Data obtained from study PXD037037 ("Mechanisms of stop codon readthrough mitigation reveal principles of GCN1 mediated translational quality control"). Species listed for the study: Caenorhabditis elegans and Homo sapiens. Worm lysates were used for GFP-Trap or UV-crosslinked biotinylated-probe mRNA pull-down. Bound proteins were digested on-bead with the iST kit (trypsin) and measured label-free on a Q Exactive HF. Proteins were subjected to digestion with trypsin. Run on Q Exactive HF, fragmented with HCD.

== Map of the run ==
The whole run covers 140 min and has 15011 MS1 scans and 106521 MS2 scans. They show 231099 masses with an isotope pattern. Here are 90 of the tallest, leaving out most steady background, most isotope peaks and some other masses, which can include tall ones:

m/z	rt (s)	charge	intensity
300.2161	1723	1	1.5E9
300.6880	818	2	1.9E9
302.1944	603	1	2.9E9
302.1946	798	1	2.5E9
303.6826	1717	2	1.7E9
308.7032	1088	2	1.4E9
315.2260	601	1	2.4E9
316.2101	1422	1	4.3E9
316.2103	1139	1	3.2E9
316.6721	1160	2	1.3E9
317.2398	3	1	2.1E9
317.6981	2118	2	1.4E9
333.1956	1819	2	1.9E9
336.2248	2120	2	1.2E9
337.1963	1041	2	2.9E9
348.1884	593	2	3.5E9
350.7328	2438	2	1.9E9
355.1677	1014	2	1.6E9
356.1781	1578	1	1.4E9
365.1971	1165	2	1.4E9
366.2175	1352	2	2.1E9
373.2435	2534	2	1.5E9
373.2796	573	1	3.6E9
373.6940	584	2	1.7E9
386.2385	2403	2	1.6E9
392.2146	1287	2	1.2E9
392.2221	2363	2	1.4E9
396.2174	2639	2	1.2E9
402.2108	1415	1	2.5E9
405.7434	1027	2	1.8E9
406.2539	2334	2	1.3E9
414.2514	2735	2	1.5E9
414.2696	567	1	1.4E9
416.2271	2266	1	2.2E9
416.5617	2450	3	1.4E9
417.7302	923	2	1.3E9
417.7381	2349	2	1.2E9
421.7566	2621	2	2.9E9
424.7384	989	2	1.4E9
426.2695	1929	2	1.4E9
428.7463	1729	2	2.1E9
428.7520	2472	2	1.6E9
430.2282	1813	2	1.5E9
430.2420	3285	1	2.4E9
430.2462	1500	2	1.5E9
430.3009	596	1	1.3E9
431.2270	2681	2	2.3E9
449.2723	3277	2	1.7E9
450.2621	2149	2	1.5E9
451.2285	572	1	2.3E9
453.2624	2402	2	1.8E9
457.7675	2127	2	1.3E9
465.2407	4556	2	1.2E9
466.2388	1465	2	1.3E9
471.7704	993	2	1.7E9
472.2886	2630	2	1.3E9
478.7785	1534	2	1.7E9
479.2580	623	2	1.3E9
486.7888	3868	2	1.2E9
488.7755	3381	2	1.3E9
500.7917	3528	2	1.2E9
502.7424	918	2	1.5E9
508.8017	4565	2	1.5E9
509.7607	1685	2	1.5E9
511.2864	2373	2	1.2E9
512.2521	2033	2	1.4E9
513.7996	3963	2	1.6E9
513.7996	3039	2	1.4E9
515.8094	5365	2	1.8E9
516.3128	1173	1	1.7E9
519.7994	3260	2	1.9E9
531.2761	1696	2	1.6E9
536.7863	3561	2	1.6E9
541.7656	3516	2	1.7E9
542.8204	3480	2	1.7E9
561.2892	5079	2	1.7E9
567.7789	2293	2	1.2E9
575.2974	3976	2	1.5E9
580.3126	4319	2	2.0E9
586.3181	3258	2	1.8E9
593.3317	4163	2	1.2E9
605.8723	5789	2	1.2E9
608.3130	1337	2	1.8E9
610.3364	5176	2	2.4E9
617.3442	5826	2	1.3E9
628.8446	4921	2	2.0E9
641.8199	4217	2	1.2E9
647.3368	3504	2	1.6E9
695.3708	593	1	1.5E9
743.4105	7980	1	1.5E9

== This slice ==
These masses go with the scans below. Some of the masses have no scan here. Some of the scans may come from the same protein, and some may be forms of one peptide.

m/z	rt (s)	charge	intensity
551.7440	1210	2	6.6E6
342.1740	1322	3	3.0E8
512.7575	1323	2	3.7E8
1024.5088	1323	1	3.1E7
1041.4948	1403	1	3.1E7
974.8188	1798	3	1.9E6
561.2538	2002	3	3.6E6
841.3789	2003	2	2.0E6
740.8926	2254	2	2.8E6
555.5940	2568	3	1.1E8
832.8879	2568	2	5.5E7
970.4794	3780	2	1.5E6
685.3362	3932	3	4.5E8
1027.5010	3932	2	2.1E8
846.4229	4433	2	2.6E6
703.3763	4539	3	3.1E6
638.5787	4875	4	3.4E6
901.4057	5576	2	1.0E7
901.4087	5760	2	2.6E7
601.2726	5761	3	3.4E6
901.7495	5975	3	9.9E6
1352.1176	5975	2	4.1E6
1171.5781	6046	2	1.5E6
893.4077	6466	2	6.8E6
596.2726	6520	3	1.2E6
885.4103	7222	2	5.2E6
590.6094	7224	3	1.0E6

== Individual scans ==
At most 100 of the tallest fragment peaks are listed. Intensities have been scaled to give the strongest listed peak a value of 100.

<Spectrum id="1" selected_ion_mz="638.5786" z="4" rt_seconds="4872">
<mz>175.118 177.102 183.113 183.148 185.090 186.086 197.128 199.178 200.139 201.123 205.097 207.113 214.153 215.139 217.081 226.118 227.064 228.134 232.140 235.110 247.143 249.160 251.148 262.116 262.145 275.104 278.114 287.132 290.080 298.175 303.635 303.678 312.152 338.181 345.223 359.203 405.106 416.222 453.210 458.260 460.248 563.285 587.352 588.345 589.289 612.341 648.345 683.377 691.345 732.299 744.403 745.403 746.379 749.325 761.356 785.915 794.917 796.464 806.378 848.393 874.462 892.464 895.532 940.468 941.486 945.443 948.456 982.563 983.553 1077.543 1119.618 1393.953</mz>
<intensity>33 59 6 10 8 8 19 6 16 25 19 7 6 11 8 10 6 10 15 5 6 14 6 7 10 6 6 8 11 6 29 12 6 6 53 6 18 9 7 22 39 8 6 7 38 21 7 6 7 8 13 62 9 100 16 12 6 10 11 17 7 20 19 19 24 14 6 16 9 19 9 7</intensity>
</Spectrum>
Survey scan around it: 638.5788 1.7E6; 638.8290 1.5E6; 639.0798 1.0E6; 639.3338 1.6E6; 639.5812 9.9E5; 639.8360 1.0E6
Peaks accounted for: 175.12 y1 +R, 232.14 y2 +G, 345.22 y3 +I, 460.25 y4 +D, 589.29 y5 +E, 749.33 y6 +C[Carbamidomethyl], 848.39 y7 +V, 945.44 y8 +P, 228.13 b2 +NI, 249.16 b4++ +LR, 612.34 b5 +N[Deamidated], 683.38 b6 +A, 796.46 b7 +L, 895.53 b8 +V, 982.56 b9 +S, 1119.62 b10 +H, 732.30 y6-NH3, 744.40 b14-H2O++, 794.92 b15-H2O++, 200.14 a2, 197.13 internal PV, 251.15 internal HL, 290.08 internal C[Carbamidomethyl]E, 298.18 internal TPV, 338.18 internal SHL, 405.11 internal C[Carbamidomethyl]ED, 453.21 internal SHLD
Rank 1: NILRN[Deamidated]ALVSHLDGTTPVC[Carbamidomethyl]EDIGR (medium) / N[Deamidated]ILRNALVSHLDGTTPVC[Carbamidomethyl]EDIGR (very low)
Localization is not certain.

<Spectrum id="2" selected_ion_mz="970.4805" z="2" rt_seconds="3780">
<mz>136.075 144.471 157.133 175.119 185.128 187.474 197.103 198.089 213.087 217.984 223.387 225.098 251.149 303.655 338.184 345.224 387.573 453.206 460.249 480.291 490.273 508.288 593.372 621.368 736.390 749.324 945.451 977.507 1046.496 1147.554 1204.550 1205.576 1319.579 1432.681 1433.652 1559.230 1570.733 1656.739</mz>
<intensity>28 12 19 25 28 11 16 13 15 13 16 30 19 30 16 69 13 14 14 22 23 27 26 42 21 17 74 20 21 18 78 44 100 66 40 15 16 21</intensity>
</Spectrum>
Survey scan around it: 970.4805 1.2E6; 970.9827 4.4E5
Peaks accounted for: 175.12 y1 +R, 345.22 y3 +IG, 460.25 y4 +D, 749.32 y6 +C[Carbamidomethyl]E, 945.45 y8 +PV, 1046.50 y9 +T, 1147.55 y10 +T, 1204.55 y11 +G, 1319.58 y12 +D, 1432.68 y13 +L, 1656.74 y15 +SH, 185.13 b2 +AL, 508.29 b5 +VSH, 621.37 b6 +L, 736.39 b7 +D, 490.27 b5-H2O, 977.51 b10-H2O, 157.13 a2, 480.29 a5, 593.37 a6, 197.10 internal SH-CO, 225.10 internal SH, 251.15 internal HL, 338.18 internal SHL, 453.21 internal SHLD
Rank 1: ALVSHLDGTTPVC[Carbamidomethyl]EDIGR (high)

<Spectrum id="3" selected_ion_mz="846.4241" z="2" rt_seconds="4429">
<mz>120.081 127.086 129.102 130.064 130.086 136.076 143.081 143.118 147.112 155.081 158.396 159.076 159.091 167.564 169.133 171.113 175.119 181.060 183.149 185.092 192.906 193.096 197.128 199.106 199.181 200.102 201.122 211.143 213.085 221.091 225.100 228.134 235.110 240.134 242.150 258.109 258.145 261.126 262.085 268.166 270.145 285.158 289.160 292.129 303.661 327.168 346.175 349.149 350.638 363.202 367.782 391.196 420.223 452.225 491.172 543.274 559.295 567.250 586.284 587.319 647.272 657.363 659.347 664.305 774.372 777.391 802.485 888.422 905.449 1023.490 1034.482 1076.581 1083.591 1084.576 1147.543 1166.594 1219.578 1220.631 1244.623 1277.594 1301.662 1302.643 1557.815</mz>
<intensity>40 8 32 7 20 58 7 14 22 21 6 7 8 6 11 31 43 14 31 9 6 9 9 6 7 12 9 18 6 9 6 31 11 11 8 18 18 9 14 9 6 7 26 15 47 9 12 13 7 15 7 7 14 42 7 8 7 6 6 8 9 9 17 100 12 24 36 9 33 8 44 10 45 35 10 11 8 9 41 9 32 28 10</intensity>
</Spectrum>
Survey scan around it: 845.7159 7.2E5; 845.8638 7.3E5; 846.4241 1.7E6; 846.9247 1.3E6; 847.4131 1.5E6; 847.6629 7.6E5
Peaks accounted for: 175.12 y1 +R, 289.16 y2 +N, 452.23 y3 +Y, 567.25 y4 +D, 664.31 y5 +P, 777.39 y6 +L, 905.45 y7 +Q, 1034.48 y8 +E, 1244.62 y10 +PI, 1301.66 y11 +G, 171.11 b2 +VA, 228.13 b3 +G, 391.20 b4 +Y, 647.27 y5-NH3, 888.42 y7-NH3, 143.12 a2, 363.20 a4, 268.17 internal GPI, 292.13 internal AGY, 349.15 internal AGYG, 136.08 imm. Y
Rank 1: VAGYGPIEQLPDYNR (high)

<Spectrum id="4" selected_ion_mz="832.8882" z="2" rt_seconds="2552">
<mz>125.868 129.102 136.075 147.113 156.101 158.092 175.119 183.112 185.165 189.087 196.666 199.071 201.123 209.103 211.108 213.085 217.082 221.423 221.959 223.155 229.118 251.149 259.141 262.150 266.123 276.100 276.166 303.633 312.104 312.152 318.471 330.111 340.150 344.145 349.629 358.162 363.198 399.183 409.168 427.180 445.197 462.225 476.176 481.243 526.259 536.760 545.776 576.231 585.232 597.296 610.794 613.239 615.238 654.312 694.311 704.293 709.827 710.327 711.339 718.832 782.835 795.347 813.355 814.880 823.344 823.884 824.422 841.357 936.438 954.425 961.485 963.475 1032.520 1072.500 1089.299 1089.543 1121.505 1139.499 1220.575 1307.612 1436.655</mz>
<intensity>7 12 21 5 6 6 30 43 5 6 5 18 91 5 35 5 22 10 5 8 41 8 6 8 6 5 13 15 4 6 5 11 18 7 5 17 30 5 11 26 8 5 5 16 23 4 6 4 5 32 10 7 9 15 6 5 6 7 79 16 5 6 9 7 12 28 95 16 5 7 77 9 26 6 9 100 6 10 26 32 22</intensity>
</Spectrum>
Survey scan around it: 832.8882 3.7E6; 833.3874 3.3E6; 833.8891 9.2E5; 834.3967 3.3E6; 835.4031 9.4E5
Peaks accounted for: 175.12 y1 +R, 276.17 y2 +T, 363.20 y3 +S, 526.26 y4 +Y, 597.30 y5 +A, 711.34 y6 +N, 824.42 y7 +L, 961.49 y8 +H, 481.24 y8++, 1032.52 y9 +A, 1089.54 y10 +G, 1220.58 y11 +M, 610.79 y11++, 1307.61 y12 +S, 654.31 y12++, 1436.66 y13 +E, 718.83 y13++, 229.12 b2 +EV, 358.16 b3 +E, 445.20 b4 +S, 576.23 b5 +M, 704.29 b7 +GA, 841.36 b8 +H, 954.43 b9 +L, 1139.50 b11 +NA, 158.09 y1-NH3, 259.14 y2-NH3, 694.31 y6-NH3, 1072.50 y10-NH3, 536.76 y10-NH3++, 709.83 y13-H2O++, 710.33 y13-NH3++, 211.11 b2-H2O, 340.15 b3-H2O, 427.18 b4-H2O, 615.24 b6-H2O, 823.34 b8-H2O, 936.44 b9-H2O, 1121.51 b11-H2O, 201.12 a2, 813.36 a8, 823.88 p-H2O++, 189.09 internal ST, 199.07 internal ES-H2O, 209.10 internal AH, 217.08 internal ES, 223.16 internal HL-CO, 251.15 internal HL, 266.12 internal GAH, 276.10 internal SMG, 136.08 imm. Y
Rank 1: EVESMGAHLNAYSTR (high)

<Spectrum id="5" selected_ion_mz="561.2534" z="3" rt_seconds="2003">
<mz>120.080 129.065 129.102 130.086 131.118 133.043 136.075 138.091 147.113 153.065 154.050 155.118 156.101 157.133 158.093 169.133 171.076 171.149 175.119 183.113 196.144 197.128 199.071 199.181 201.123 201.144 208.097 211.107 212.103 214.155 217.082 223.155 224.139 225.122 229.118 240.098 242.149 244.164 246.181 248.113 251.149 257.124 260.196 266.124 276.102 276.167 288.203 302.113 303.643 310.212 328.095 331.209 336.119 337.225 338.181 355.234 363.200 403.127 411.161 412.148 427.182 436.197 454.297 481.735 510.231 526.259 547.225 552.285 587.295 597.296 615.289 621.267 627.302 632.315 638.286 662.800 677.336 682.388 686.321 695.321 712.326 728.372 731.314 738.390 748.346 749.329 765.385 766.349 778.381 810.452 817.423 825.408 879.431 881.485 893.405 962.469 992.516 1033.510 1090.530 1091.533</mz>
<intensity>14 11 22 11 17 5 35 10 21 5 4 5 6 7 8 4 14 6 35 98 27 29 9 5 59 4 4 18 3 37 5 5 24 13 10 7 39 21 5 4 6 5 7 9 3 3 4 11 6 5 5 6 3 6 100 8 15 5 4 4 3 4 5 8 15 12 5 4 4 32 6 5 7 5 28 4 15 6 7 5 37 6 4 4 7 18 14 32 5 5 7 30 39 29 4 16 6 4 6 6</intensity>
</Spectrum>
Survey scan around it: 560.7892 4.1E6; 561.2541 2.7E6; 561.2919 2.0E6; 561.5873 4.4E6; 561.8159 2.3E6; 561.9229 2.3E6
Compared with scan 4, the neutral mass is about 16.98 Da heavier. Recurring here: scan 4's b2, y1, y2, y3, y4 and y5. Moved by the same mass, divided by the ion's charge: scan 4's y12++ to 662.80.
Peaks accounted for: 175.12 y1 +R, 276.17 y2 +T, 363.20 y3 +S, 526.26 y4 +Y, 597.30 y5 +A, 712.33 y6 +N[Deamidated], 825.41 y7 +L, 962.47 y8 +H, 481.74 y8++, 1033.51 y9 +A, 1090.53 y10 +G, 662.80 y12++ +SM[Oxidation], 229.12 b2 +EV, 158.09 y1-NH3, 211.11 b2-H2O, 427.18 b4-H2O, 201.12 a2, 266.12 internal GAH, 276.10 internal M[Oxidation]GA, 136.08 imm. Y, 1091.53 y10 13C
Rank 1: EVESM[Oxidation]GAHLN[Deamidated]AYSTR (high)

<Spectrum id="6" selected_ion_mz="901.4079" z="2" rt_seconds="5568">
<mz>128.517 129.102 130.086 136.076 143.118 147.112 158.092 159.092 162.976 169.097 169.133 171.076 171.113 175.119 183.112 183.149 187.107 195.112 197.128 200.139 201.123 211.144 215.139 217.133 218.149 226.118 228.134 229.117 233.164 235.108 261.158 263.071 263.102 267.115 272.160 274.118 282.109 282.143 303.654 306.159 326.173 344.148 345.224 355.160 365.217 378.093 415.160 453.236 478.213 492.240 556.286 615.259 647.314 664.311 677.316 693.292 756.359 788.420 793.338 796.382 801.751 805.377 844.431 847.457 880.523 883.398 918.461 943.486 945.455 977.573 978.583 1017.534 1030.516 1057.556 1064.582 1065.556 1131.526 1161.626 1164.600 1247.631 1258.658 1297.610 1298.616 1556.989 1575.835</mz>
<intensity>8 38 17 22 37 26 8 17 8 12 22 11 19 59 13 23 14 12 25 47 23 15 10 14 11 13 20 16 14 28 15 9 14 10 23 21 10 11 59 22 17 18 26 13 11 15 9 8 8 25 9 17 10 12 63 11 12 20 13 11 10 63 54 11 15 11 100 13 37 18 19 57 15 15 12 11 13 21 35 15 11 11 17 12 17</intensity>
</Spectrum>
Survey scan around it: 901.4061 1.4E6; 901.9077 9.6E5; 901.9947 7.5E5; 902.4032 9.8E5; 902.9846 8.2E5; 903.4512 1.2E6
Peaks accounted for: 175.12 y1 +R, 306.16 y2 +M, 492.24 y3 +W, 677.32 y5 +GQ, 805.38 y6 +Q, 918.46 y7 +L, 1017.53 y8 +V, 1164.60 y9 +F, 229.12 b2 +ID, 344.15 b3 +D, 158.09 y1-NH3, 1247.63 y10-CH4SO, 201.12 a2, 159.09 imm. W
Rank 1: IDDM[Oxidation]M[Oxidation]FVLQGQWMR (high)

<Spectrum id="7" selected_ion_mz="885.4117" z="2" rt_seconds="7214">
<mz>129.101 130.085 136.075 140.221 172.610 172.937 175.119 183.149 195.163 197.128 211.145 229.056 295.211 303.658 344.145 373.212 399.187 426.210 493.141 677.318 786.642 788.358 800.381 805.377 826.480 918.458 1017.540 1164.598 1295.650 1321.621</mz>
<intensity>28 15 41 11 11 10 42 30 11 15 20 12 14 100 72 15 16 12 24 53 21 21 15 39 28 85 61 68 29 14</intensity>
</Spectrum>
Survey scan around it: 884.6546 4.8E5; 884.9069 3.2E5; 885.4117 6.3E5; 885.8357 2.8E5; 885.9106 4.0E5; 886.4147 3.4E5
Compared with scan 6, the neutral mass is about 31.99 Da lighter. The peaks in common include scan 6's b3, y1, y5, y6, y7 and y9.
Peaks accounted for: 175.12 y1 +R, 677.32 y5, 805.38 y6 +Q, 918.46 y7 +L, 1164.60 y9 +FV, 344.15 b3 +IDD, 788.36 y6-NH3, 493.14 internal DDMM
Rank 1: IDDMMFVLQGQWMR (high)

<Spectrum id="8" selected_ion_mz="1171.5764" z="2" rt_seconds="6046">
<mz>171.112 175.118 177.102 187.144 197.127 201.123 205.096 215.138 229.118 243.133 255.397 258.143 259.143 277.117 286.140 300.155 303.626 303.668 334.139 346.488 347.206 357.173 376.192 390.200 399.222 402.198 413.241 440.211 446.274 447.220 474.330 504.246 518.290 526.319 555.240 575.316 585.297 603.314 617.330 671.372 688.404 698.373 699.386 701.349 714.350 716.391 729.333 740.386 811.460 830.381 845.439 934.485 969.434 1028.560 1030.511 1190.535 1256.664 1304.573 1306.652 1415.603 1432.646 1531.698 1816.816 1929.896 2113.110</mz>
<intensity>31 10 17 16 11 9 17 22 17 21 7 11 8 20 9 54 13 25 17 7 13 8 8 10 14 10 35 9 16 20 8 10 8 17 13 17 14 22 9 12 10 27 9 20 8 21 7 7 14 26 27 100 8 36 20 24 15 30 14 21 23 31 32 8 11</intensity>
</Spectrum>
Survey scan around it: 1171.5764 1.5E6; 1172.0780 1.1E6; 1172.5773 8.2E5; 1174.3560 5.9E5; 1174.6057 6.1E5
Peaks accounted for: 701.35 y6, 830.38 y7 +E, 1030.51 y9 +SL, 1190.54 y10 +C[Carbamidomethyl], 1304.57 y11 +N, 1432.65 y12 +Q, 1531.70 y13 +V, 1816.82 y16 +GDI, 1929.90 y17 +L, 171.11 b2 +AV, 300.16 b3 +E, 413.24 b4 +L, 526.32 b5 +L, 698.37 b7 +GD, 811.46 b8 +I, 258.14 y2-H2O, 1415.60 y12-NH3, 286.14 internal LGD, 399.22 internal LLGD
Rank 1: AVELLGDIVQNC[Carbamidomethyl]SLED[Dehydrated]SQIEK (low) / AVELLGDIVQNC[Carbamidomethyl]SLEDSQIE[Dehydrated]K (very low) / AVELLGDIVQNC[Carbamidomethyl]SLEDS[Dehydrated]QIEK (very low)
Localization is not certain.

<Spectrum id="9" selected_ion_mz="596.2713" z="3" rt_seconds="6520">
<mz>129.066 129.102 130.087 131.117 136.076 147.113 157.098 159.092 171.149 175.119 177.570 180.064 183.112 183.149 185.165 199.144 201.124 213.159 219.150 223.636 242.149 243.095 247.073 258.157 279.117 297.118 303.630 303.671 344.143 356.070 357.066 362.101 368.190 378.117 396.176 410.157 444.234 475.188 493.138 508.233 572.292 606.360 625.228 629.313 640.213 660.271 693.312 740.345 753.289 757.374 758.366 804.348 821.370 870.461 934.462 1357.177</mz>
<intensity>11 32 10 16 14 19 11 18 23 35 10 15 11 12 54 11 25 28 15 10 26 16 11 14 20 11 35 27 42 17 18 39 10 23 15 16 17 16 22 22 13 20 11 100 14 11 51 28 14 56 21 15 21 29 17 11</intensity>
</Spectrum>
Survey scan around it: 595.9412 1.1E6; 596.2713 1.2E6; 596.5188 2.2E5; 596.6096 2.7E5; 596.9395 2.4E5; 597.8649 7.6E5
Peaks accounted for: 175.12 y1 +R, 508.23 y3 +WM[Oxidation], 693.31 y5 +GQ, 821.37 y6 +Q, 934.46 y7 +L, 344.14 b3 +IDD, 475.19 b4 +M, 753.29 b6 +MF, 258.16 y2-CH4SO, 444.23 y3-CH4SO, 572.29 y4-CH4SO, 629.31 y5-CH4SO, 757.37 y6-CH4SO, 804.35 y6-NH3, 870.46 y7-CH4SO, 201.12 a2, 362.10 internal DDM, 378.12 internal DMM, 410.16 internal MMF, 493.14 internal DDMM, 159.09 imm. W
Rank 1: IDDMMFVLQGQWM[Oxidation]R at M+1 (fairly high)

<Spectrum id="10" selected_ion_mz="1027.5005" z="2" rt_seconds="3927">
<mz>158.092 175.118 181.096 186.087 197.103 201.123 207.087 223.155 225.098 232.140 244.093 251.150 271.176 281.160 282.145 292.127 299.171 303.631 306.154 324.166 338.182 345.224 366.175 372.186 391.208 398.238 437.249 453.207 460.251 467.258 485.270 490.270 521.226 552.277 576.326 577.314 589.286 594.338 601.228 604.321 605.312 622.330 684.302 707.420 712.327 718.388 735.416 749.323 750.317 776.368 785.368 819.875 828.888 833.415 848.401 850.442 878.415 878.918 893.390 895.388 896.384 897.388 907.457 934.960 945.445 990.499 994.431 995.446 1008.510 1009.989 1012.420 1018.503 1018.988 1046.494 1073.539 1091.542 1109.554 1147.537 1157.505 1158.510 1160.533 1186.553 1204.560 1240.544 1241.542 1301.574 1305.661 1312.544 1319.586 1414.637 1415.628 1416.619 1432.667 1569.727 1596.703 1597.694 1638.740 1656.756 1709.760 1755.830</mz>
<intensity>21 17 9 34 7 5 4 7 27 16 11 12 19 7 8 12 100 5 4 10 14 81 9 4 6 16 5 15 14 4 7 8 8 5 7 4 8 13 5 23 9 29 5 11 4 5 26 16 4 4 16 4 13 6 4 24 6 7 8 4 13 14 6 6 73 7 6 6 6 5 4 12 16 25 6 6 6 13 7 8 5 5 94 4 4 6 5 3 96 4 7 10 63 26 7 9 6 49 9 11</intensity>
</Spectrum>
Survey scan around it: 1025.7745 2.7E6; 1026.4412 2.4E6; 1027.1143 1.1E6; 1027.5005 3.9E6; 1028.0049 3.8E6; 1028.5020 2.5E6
Relative to scan 2, the neutral mass is about 114.04 Da heavier. The peaks in common include that scan's y6, y8, y9, y10, y11, y12, y13 and y15. Shifted by that mass: scan 2's b2 to 299.17 (b3 here), b5 to 622.33 (b6 here), b6 to 735.42 (b7 here), b7 to 850.44 (b8 here).
Peaks accounted for: 175.12 y1 +R, 232.14 y2 +G, 345.22 y3 +I, 460.25 y4 +D, 749.32 y6 +C[Carbamidomethyl]E, 945.45 y8 +PV, 1046.49 y9 +T, 1147.54 y10 +T, 1204.56 y11 +G, 1319.59 y12 +D, 1432.67 y13 +L, 1569.73 y14 +H, 785.37 y14++, 1656.76 y15 +S, 828.89 y15++, 1755.83 y16 +V, 878.42 y16++, 934.96 y17++ +L, 186.09 b2 +NA, 299.17 b3 +L, 398.24 b4 +V, 485.27 b5 +S, 622.33 b6 +H, 735.42 b7 +L, 850.44 b8 +D, 907.46 b9 +G, 1008.51 b10 +T, 1109.55 b11 +T, 1186.55 y11-H2O, 1301.57 y12-H2O, 776.37 y14-H2O++, 1638.74 y15-H2O, 819.88 y15-H2O++, 281.16 b3-H2O, 282.15 b3-NH3, 467.26 b5-H2O, 604.32 b6-H2O, 718.39 b7-NH3, 833.42 b8-NH3, 990.50 b10-H2O, 1091.54 b11-H2O, 158.09 a2, 271.18 a3, 594.34 a6, 707.42 a7, 1018.50 p-H2O++, 1018.99 p-NH3++, 197.10 internal SH-CO, 207.09 internal SH-H2O, 223.16 internal HL-CO, 225.10 internal SH, 251.15 internal HL, 306.15 internal VSH-H2O, 324.17 internal VSH, 338.18 internal SHL, 366.18 internal HLD, 437.25 internal LVSH, 453.21 internal SHLD, 601.23 internal PVC[Carbamidomethyl]ED, 878.92 y16++ 13C
Rank 1: NALVSHLDGTTPVC[Carbamidomethyl]EDIGR (high)

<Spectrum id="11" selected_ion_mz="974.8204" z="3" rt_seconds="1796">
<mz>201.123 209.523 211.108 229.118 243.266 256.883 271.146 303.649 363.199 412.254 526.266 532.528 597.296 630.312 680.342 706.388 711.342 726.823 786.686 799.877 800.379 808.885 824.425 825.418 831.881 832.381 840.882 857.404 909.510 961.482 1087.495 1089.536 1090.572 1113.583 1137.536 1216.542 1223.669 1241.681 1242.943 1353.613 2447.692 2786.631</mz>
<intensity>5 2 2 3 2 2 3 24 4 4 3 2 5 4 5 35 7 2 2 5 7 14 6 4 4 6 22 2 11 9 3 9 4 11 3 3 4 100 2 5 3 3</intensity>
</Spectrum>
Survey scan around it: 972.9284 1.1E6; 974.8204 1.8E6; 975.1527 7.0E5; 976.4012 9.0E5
Peaks accounted for: 363.20 y3 +STR, 526.27 y4 +Y, 597.30 y5 +A, 711.34 y6 +N, 824.43 y7 +L, 961.48 y8 +H, 1089.54 y10 +GA, 726.82 y13++ +ESM[Oxidation], 840.88 y15++ +EV, 808.89 y15-CH4SO++, 831.88 y15-H2O++, 832.38 y15-NH3++
Rank 1: GTKNRPGSALEKEVESM[Oxidation]GAHLNAYSTR at M+3 (fairly high)

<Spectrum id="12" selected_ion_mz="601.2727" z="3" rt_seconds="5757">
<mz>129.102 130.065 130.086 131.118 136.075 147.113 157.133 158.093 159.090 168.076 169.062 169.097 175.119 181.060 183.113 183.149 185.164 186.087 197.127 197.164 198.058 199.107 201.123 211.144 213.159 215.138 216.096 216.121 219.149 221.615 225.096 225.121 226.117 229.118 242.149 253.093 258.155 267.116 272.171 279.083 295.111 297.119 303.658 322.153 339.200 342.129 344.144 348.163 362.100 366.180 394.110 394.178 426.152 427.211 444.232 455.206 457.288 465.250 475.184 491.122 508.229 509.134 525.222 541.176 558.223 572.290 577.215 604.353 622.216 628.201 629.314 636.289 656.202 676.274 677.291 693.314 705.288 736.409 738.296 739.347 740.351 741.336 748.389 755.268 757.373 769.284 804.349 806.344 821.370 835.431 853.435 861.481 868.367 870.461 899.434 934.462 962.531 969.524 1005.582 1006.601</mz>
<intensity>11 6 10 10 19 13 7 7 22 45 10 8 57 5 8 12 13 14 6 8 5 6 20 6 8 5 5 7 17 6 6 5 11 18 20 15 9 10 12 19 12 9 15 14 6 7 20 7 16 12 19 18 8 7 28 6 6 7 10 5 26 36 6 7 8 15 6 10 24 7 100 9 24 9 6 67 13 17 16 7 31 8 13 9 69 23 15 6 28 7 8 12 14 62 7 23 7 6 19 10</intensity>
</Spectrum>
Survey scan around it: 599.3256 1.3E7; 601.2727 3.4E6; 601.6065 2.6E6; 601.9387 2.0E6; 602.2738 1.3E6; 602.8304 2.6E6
The same neutral mass as scan 6, at another charge, but 3 min later. A modification may sit on another residue here, which would move the fragments between the two sites. Recurring here: that scan's b2, b3 and y1.
Peaks accounted for: 175.12 y1 +R, 322.15 y2 +M[Oxidation], 508.23 y3 +W, 636.29 y4 +Q, 693.31 y5 +G, 821.37 y6 +Q, 934.46 y7 +L, 229.12 b2 +ID, 344.14 b3 +D, 475.18 b4 +M, 622.22 b5 +M[Oxidation], 769.28 b6 +F, 158.09 y1-NH3, 258.16 y2-CH4SO, 444.23 y3-CH4SO, 572.29 y4-CH4SO, 629.31 y5-CH4SO, 757.37 y6-CH4SO, 804.35 y6-NH3, 870.46 y7-CH4SO, 969.52 y8-CH4SO, 558.22 b5-CH4SO, 705.29 b6-CH4SO, 201.12 a2, 362.10 internal DDM, 394.11 internal DMM[Oxidation], 394.18 internal M[Oxidation]FV, 426.15 internal MM[Oxidation]F, 509.13 internal DDMM[Oxidation], 525.22 internal MM[Oxidation]FV, 541.18 internal DMM[Oxidation]F, 159.09 imm. W
Rank 1: IDDMM[Oxidation]FVLQGQWM[Oxidation]R (fairly high) / IDDM[Oxidation]MFVLQGQWM[Oxidation]R (very low)
Localization is not certain.

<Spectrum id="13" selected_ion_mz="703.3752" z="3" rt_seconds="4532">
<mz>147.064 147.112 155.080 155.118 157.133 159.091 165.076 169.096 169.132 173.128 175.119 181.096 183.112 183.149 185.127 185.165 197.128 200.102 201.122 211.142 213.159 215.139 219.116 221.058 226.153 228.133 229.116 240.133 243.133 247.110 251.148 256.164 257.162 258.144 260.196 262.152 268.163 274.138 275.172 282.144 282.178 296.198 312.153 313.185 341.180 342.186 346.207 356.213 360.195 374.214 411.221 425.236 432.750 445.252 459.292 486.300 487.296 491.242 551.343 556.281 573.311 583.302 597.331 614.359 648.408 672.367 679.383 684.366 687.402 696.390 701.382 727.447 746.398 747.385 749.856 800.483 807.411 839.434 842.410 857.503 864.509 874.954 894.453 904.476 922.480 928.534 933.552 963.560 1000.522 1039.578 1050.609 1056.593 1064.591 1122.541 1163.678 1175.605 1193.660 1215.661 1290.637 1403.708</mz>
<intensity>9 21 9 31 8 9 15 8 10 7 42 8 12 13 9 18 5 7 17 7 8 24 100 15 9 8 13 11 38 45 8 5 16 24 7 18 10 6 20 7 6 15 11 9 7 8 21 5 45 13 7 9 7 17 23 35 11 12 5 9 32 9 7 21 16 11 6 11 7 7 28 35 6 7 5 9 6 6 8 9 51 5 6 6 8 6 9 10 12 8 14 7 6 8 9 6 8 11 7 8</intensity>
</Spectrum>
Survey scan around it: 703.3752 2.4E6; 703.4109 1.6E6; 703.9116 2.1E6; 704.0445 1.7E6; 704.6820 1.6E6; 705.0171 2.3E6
Peaks accounted for: 147.11 y1 +K, 275.17 y2 +Q, 346.21 y3 +A, 459.29 y4 +L, 687.40 y6 +LD, 800.48 y7 +L, 928.53 y8 +Q, 1056.59 y9 +Q, 1193.66 y10 +H, 597.33 y10++, 874.95 y17++, 247.11 b2 +M[Oxidation]V, 360.20 b3 +L, 573.31 b6 +AAA, 257.16 y2-H2O, 258.14 y2-NH3, 1039.58 y9-NH3, 183.11 b2-CH4SO, 296.20 b3-CH4SO, 342.19 b3-H2O, 1290.64 b13-H2O, 1403.71 b14-H2O, 219.12 a2, 200.10 internal AAG, 256.16 internal LAA, 313.19 internal LAQ
Rank 1: M[Oxidation]VLAAAGGVEHQQLLDLAQK (high)

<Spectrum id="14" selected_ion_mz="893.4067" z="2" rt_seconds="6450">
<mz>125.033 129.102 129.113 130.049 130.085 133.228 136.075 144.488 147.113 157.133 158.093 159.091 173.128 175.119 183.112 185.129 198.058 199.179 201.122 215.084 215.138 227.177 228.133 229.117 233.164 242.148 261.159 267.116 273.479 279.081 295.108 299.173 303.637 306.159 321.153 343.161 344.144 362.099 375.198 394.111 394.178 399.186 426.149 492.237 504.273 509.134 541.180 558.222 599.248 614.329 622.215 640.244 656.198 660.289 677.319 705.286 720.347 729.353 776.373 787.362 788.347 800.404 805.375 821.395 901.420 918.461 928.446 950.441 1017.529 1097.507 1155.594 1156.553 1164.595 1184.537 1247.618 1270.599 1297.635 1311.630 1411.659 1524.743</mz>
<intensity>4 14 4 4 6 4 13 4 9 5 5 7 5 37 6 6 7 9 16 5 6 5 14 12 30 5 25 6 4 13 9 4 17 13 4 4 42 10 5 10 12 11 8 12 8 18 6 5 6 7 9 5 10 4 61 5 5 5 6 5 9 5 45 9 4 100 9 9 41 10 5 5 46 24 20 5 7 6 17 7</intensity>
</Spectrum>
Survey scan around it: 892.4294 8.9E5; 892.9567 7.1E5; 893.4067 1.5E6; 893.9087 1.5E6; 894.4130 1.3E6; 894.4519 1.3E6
Relative to scan 12, the neutral mass is about 16.00 Da lighter. The peaks in common include that scan's b2, b3, b5 and y1. Moved by the same mass: that scan's y2 to 306.16, y3 to 492.24, y5 to 677.32, y6 to 805.38, y7 to 918.46.
Peaks accounted for: 175.12 y1 +R, 306.16 y2 +M, 492.24 y3 +W, 677.32 y5 +GQ, 805.38 y6 +Q, 918.46 y7 +L, 1017.53 y8 +V, 1164.60 y9 +F, 1311.63 y10 +M[Oxidation], 229.12 b2 +ID, 344.14 b3 +D, 622.22 b5 +MM[Oxidation], 158.09 y1-NH3, 660.29 y5-NH3, 788.35 y6-NH3, 558.22 b5-CH4SO, 705.29 b6-CH4SO, 201.12 a2, 242.15 internal LQ, 267.12 internal M[Oxidation]F-CO, 279.08 internal MM[Oxidation], 295.11 internal M[Oxidation]F, 362.10 internal DDM, 394.11 internal DMM[Oxidation], 394.18 internal M[Oxidation]FV, 426.15 internal MM[Oxidation]F, 509.13 internal DDMM[Oxidation], 541.18 internal DMM[Oxidation]F, 129.11 imm. R, 159.09 imm. W
Rank 1: IDDMM[Oxidation]FVLQGQWMR (high)
Probably mixed in: LLNNGDKWEAEIAANIQADYLYR [z=3] - 227.18 b2, 614.33 y4, 729.35 y5, 928.45 y7, 1270.60 b11

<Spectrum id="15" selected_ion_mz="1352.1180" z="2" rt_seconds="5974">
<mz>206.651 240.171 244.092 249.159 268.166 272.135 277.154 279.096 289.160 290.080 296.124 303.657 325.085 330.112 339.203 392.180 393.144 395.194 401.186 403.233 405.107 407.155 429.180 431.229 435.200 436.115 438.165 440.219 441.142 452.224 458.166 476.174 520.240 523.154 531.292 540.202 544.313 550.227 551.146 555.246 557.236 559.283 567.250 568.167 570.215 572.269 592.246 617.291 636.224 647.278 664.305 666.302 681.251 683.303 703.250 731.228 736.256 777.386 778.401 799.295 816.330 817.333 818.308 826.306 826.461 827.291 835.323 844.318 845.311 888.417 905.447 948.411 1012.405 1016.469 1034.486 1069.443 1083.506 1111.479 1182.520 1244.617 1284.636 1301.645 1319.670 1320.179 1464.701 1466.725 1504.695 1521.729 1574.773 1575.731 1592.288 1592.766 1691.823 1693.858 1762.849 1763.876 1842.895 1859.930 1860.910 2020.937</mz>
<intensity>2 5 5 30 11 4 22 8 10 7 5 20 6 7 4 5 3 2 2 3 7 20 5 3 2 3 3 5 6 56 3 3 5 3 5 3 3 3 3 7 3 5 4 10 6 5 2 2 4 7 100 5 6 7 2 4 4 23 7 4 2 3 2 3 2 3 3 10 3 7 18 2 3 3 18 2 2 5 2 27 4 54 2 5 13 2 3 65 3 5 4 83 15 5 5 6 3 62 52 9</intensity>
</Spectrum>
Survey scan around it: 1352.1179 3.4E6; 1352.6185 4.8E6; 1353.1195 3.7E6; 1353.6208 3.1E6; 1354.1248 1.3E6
Against scan 3, this peptide measures about 1011.39 Da heavier. Shared peaks include scan 3's y3, y4, y5, y6, y7, y8, y10 and y11. Moved by the same mass: that scan's b2 to 1182.52 (b10 here).
Peaks accounted for: 289.16 y2 +NR, 452.22 y3 +Y, 567.25 y4 +D, 664.31 y5 +P, 777.39 y6 +L, 905.45 y7 +Q, 1034.49 y8 +E, 1244.62 y10 +PI, 1301.65 y11 +G, 1464.70 y12 +Y, 1521.73 y13 +G, 1592.77 y14 +A, 1691.82 y15 +V, 1762.85 y16 +A, 1859.93 y17 +P, 277.15 b2 +YI, 440.22 b3 +Y, 555.25 b4 +D, 844.32 b6 +Q[Deamidated]C[Carbamidomethyl], 1012.41 b8 +PA, 1111.48 b9 +V, 1182.52 b10 +A, 272.14 y2-NH3, 435.20 y3-NH3, 550.23 y4-NH3, 647.28 y5-NH3, 888.42 y7-NH3, 1016.47 y8-H2O, 1284.64 y11-NH3, 1504.70 y13-NH3, 1574.77 y14-H2O, 1575.73 y14-NH3, 1842.90 y17-NH3, 826.31 b6-H2O, 827.29 b6-NH3, 249.16 a2, 268.17 internal PAV, 279.10 internal YD, 290.08 internal Q[Deamidated]C[Carbamidomethyl], 339.20 internal QLP, 392.18 internal IYD, 405.11 internal DQ[Deamidated]C[Carbamidomethyl], 431.23 internal YGPI, 458.17 internal Q[Deamidated]C[Carbamidomethyl]PA, 559.28 internal PAVAGY, 568.17 internal YDQ[Deamidated]C[Carbamidomethyl]
Rank 1: YIYDQ[Deamidated]C[Carbamidomethyl]PAVAGYGPIEQLPDYNR (fairly high)

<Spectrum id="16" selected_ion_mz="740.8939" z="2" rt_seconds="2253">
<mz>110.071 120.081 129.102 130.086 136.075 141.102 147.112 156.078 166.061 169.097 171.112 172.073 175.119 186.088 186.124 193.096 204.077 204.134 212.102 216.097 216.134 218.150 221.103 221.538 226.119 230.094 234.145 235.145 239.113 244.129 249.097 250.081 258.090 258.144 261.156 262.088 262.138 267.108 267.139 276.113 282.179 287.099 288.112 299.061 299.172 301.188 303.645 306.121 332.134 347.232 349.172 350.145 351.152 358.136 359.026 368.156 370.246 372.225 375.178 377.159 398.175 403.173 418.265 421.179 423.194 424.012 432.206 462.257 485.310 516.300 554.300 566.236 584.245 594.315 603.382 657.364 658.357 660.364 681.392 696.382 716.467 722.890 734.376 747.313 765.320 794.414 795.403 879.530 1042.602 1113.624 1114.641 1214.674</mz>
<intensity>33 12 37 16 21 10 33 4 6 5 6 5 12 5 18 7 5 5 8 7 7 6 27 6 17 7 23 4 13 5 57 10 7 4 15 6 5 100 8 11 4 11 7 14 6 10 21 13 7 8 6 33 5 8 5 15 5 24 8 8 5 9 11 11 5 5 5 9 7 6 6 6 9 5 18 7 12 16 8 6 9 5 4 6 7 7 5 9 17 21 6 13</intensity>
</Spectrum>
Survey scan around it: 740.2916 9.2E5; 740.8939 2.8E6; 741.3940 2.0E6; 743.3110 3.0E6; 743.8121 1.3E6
Peaks accounted for: 147.11 y1 +K, 234.15 y2 +S, 347.23 y3 +L, 418.27 y4 +A, 603.38 y5 +K[Carbamidomethyl], 716.47 y6 +I, 879.53 y7 +Y, 1042.60 y8 +Y, 1113.62 y9 +A, 1214.67 y10 +T, 267.11 b2 +EH, 368.16 b3 +T, 765.32 b6 +AYY, 129.10 y1-H2O, 130.09 y1-NH3, 216.13 y2-H2O, 249.10 b2-H2O, 350.15 b3-H2O, 421.18 b4-H2O, 584.25 b5-H2O, 747.31 b6-H2O, 239.11 a2, 370.25 internal IK[Carbamidomethyl]A, 110.07 imm. H, 136.08 imm. Y
Rank 1: EHTAYYIK[Carbamidomethyl]ALSK (fairly high)

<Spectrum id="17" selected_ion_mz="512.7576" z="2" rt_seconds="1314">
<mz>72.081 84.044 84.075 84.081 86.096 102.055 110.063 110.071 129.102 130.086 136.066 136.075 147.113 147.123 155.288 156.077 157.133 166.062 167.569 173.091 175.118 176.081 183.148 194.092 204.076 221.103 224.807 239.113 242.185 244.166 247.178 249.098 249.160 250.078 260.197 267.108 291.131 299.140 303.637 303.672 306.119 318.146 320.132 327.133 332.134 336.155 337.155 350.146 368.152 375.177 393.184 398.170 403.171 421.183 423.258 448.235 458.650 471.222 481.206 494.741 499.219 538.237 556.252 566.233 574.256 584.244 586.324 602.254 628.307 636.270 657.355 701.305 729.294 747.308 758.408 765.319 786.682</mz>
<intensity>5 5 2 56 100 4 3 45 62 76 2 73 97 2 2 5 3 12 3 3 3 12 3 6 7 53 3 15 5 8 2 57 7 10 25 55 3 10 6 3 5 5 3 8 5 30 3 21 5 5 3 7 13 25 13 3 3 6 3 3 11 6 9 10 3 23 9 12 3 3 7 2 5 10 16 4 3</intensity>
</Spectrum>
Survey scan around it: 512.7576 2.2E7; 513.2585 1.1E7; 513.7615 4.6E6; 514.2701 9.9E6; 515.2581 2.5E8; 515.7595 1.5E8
Against scan 16, the neutral mass is about 456.27 Da lighter. The peaks in common include that scan's b2, b3, b6 and y1. Moved by the same mass: scan 16's y6 to 260.20 (y2 here), y7 to 423.26 (y3 here), y8 to 586.32 (y4 here), y9 to 657.36 (y5 here), y10 to 758.41 (y6 here).
Peaks accounted for: 147.11 y1 +K, 260.20 y2 +I, 423.26 y3 +Y, 586.32 y4 +Y, 657.36 y5 +A, 758.41 y6 +T, 448.24 y7++ +H, 267.11 b2 +EH, 368.15 b3 +T, 602.25 b5 +AY, 765.32 b6 +Y, 129.10 y1-H2O, 130.09 y1-NH3, 242.19 y2-H2O, 249.10 b2-H2O, 350.15 b3-H2O, 421.18 b4-H2O, 584.24 b5-H2O, 747.31 b6-H2O, 102.06 a1, 239.11 a2, 173.09 internal TA, 299.14 internal YY-CO, 318.15 internal TAY-H2O, 327.13 internal YY, 336.16 internal TAY, 398.17 internal AYY, 499.22 internal TAYY, 84.04 imm. E-H2O, 84.08 imm. K-NH3, 86.10 imm. L/I, 110.07 imm. H, 136.08 imm. Y
Rank 1: EHTAYYIK (high)

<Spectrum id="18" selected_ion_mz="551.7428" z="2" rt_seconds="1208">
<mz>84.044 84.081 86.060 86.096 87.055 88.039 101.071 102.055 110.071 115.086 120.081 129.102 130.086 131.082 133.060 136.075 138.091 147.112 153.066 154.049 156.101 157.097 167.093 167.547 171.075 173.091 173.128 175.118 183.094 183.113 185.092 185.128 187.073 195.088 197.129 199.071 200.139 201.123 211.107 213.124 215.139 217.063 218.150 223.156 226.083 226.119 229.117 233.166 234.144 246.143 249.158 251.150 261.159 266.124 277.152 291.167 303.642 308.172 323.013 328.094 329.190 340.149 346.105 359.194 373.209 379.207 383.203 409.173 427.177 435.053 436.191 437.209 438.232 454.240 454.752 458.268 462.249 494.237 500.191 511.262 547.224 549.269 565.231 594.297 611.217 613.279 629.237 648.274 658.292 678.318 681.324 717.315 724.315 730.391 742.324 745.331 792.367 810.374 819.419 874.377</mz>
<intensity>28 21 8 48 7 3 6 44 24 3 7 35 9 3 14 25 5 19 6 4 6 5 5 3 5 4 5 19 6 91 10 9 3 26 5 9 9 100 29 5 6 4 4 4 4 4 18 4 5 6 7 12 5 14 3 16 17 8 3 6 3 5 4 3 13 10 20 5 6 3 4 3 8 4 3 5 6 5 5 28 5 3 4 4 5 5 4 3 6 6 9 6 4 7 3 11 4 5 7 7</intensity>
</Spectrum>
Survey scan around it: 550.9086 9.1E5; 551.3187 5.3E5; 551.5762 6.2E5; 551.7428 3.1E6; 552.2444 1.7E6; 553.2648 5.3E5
Relative to scan 4, the neutral mass is about 562.29 Da lighter. Recurring here: that scan's b2. Shifted by that mass: scan 4's y11 to 658.29 (y6 here), y12 to 745.33 (y7 here), y13 to 874.38 (y8 here).
Peaks accounted for: 133.06 y1 +N, 246.14 y2 +L, 383.20 y3 +H, 454.24 y4 +A, 511.26 y5 +G, 658.29 y6 +M[Oxidation], 745.33 y7 +S, 874.38 y8 +E, 229.12 b2 +EV, 437.21 y4-NH3, 494.24 y5-NH3, 594.30 y6-CH4SO, 810.37 y8-CH4SO, 211.11 b2-H2O, 340.15 b3-H2O, 427.18 b4-H2O, 102.06 a1, 201.12 a2, 266.12 internal GAH, 379.21 internal GAHL, 84.04 imm. E-H2O, 86.10 imm. L/I, 87.06 imm. N, 110.07 imm. H
Rank 1: EVESM[Oxidation]GAHLN (high)

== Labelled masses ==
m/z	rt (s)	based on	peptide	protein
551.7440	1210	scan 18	EVESM[Oxidation]GAHLN	UQCRC1
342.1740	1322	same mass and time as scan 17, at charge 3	EHTAYYIK	UQCRC1
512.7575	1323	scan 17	EHTAYYIK	UQCRC1
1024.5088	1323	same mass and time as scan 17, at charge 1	EHTAYYIK	UQCRC1
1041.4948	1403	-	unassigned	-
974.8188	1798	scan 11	GTKNRPGSALEKEVESM[Oxidation]GAHLNAYSTR at M+3	UQCRC1
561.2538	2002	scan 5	EVESM[Oxidation]GAHLN[Deamidated]AYSTR	UQCRC1
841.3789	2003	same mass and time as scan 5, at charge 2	EVESM[Oxidation]GAHLN[Deamidated]AYSTR	UQCRC1
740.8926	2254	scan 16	EHTAYYIK[Carbamidomethyl]ALSK	UQCRC1
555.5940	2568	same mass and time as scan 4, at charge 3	EVESMGAHLNAYSTR	UQCRC1
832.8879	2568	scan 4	EVESMGAHLNAYSTR	UQCRC1
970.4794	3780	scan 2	ALVSHLDGTTPVC[Carbamidomethyl]EDIGR	UQCRC1
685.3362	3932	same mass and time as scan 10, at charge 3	NALVSHLDGTTPVC[Carbamidomethyl]EDIGR	UQCRC1
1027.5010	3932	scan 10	NALVSHLDGTTPVC[Carbamidomethyl]EDIGR	UQCRC1
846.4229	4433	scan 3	VAGYGPIEQLPDYNR	UQCRC1
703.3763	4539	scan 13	M[Oxidation]VLAAAGGVEHQQLLDLAQK	UQCRC1
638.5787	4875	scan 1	NILRN[Deamidated]ALVSHLDGTTPVC[Carbamidomethyl]EDIGR (site uncertain)	UQCRC1
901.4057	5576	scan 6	IDDM[Oxidation]M[Oxidation]FVLQGQWMR	UQCRC1
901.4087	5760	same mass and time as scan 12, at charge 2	IDDMM[Oxidation]FVLQGQWM[Oxidation]R (site uncertain)	UQCRC1
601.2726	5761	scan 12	IDDMM[Oxidation]FVLQGQWM[Oxidation]R (site uncertain)	UQCRC1
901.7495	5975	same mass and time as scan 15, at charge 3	YIYDQ[Deamidated]C[Carbamidomethyl]PAVAGYGPIEQLPDYNR	UQCRC1
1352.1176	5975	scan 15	YIYDQ[Deamidated]C[Carbamidomethyl]PAVAGYGPIEQLPDYNR	UQCRC1
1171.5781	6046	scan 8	AVELLGDIVQNC[Carbamidomethyl]SLED[Dehydrated]SQIEK (site uncertain)	UQCRC1
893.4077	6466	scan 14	IDDMM[Oxidation]FVLQGQWMR	UQCRC1
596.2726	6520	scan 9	IDDMMFVLQGQWM[Oxidation]R at M+1	UQCRC1
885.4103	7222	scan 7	IDDMMFVLQGQWMR	UQCRC1
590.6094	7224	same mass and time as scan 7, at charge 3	IDDMMFVLQGQWMR	UQCRC1

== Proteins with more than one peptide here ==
- Scans 1, 2, 3, 4, 5, 6, 7, 8, 9, 10, 11, 12, 13, 14, 15, 16, 17 and 18: 13 peptides of Cytochrome b-c1 complex subunit 1, mitochondrial (UQCRC1, P31930, Homo sapiens). These scans cover residues 100-138, 143-163, 229-248, 365-378, 393-415 and 448-470 of its 480 residues.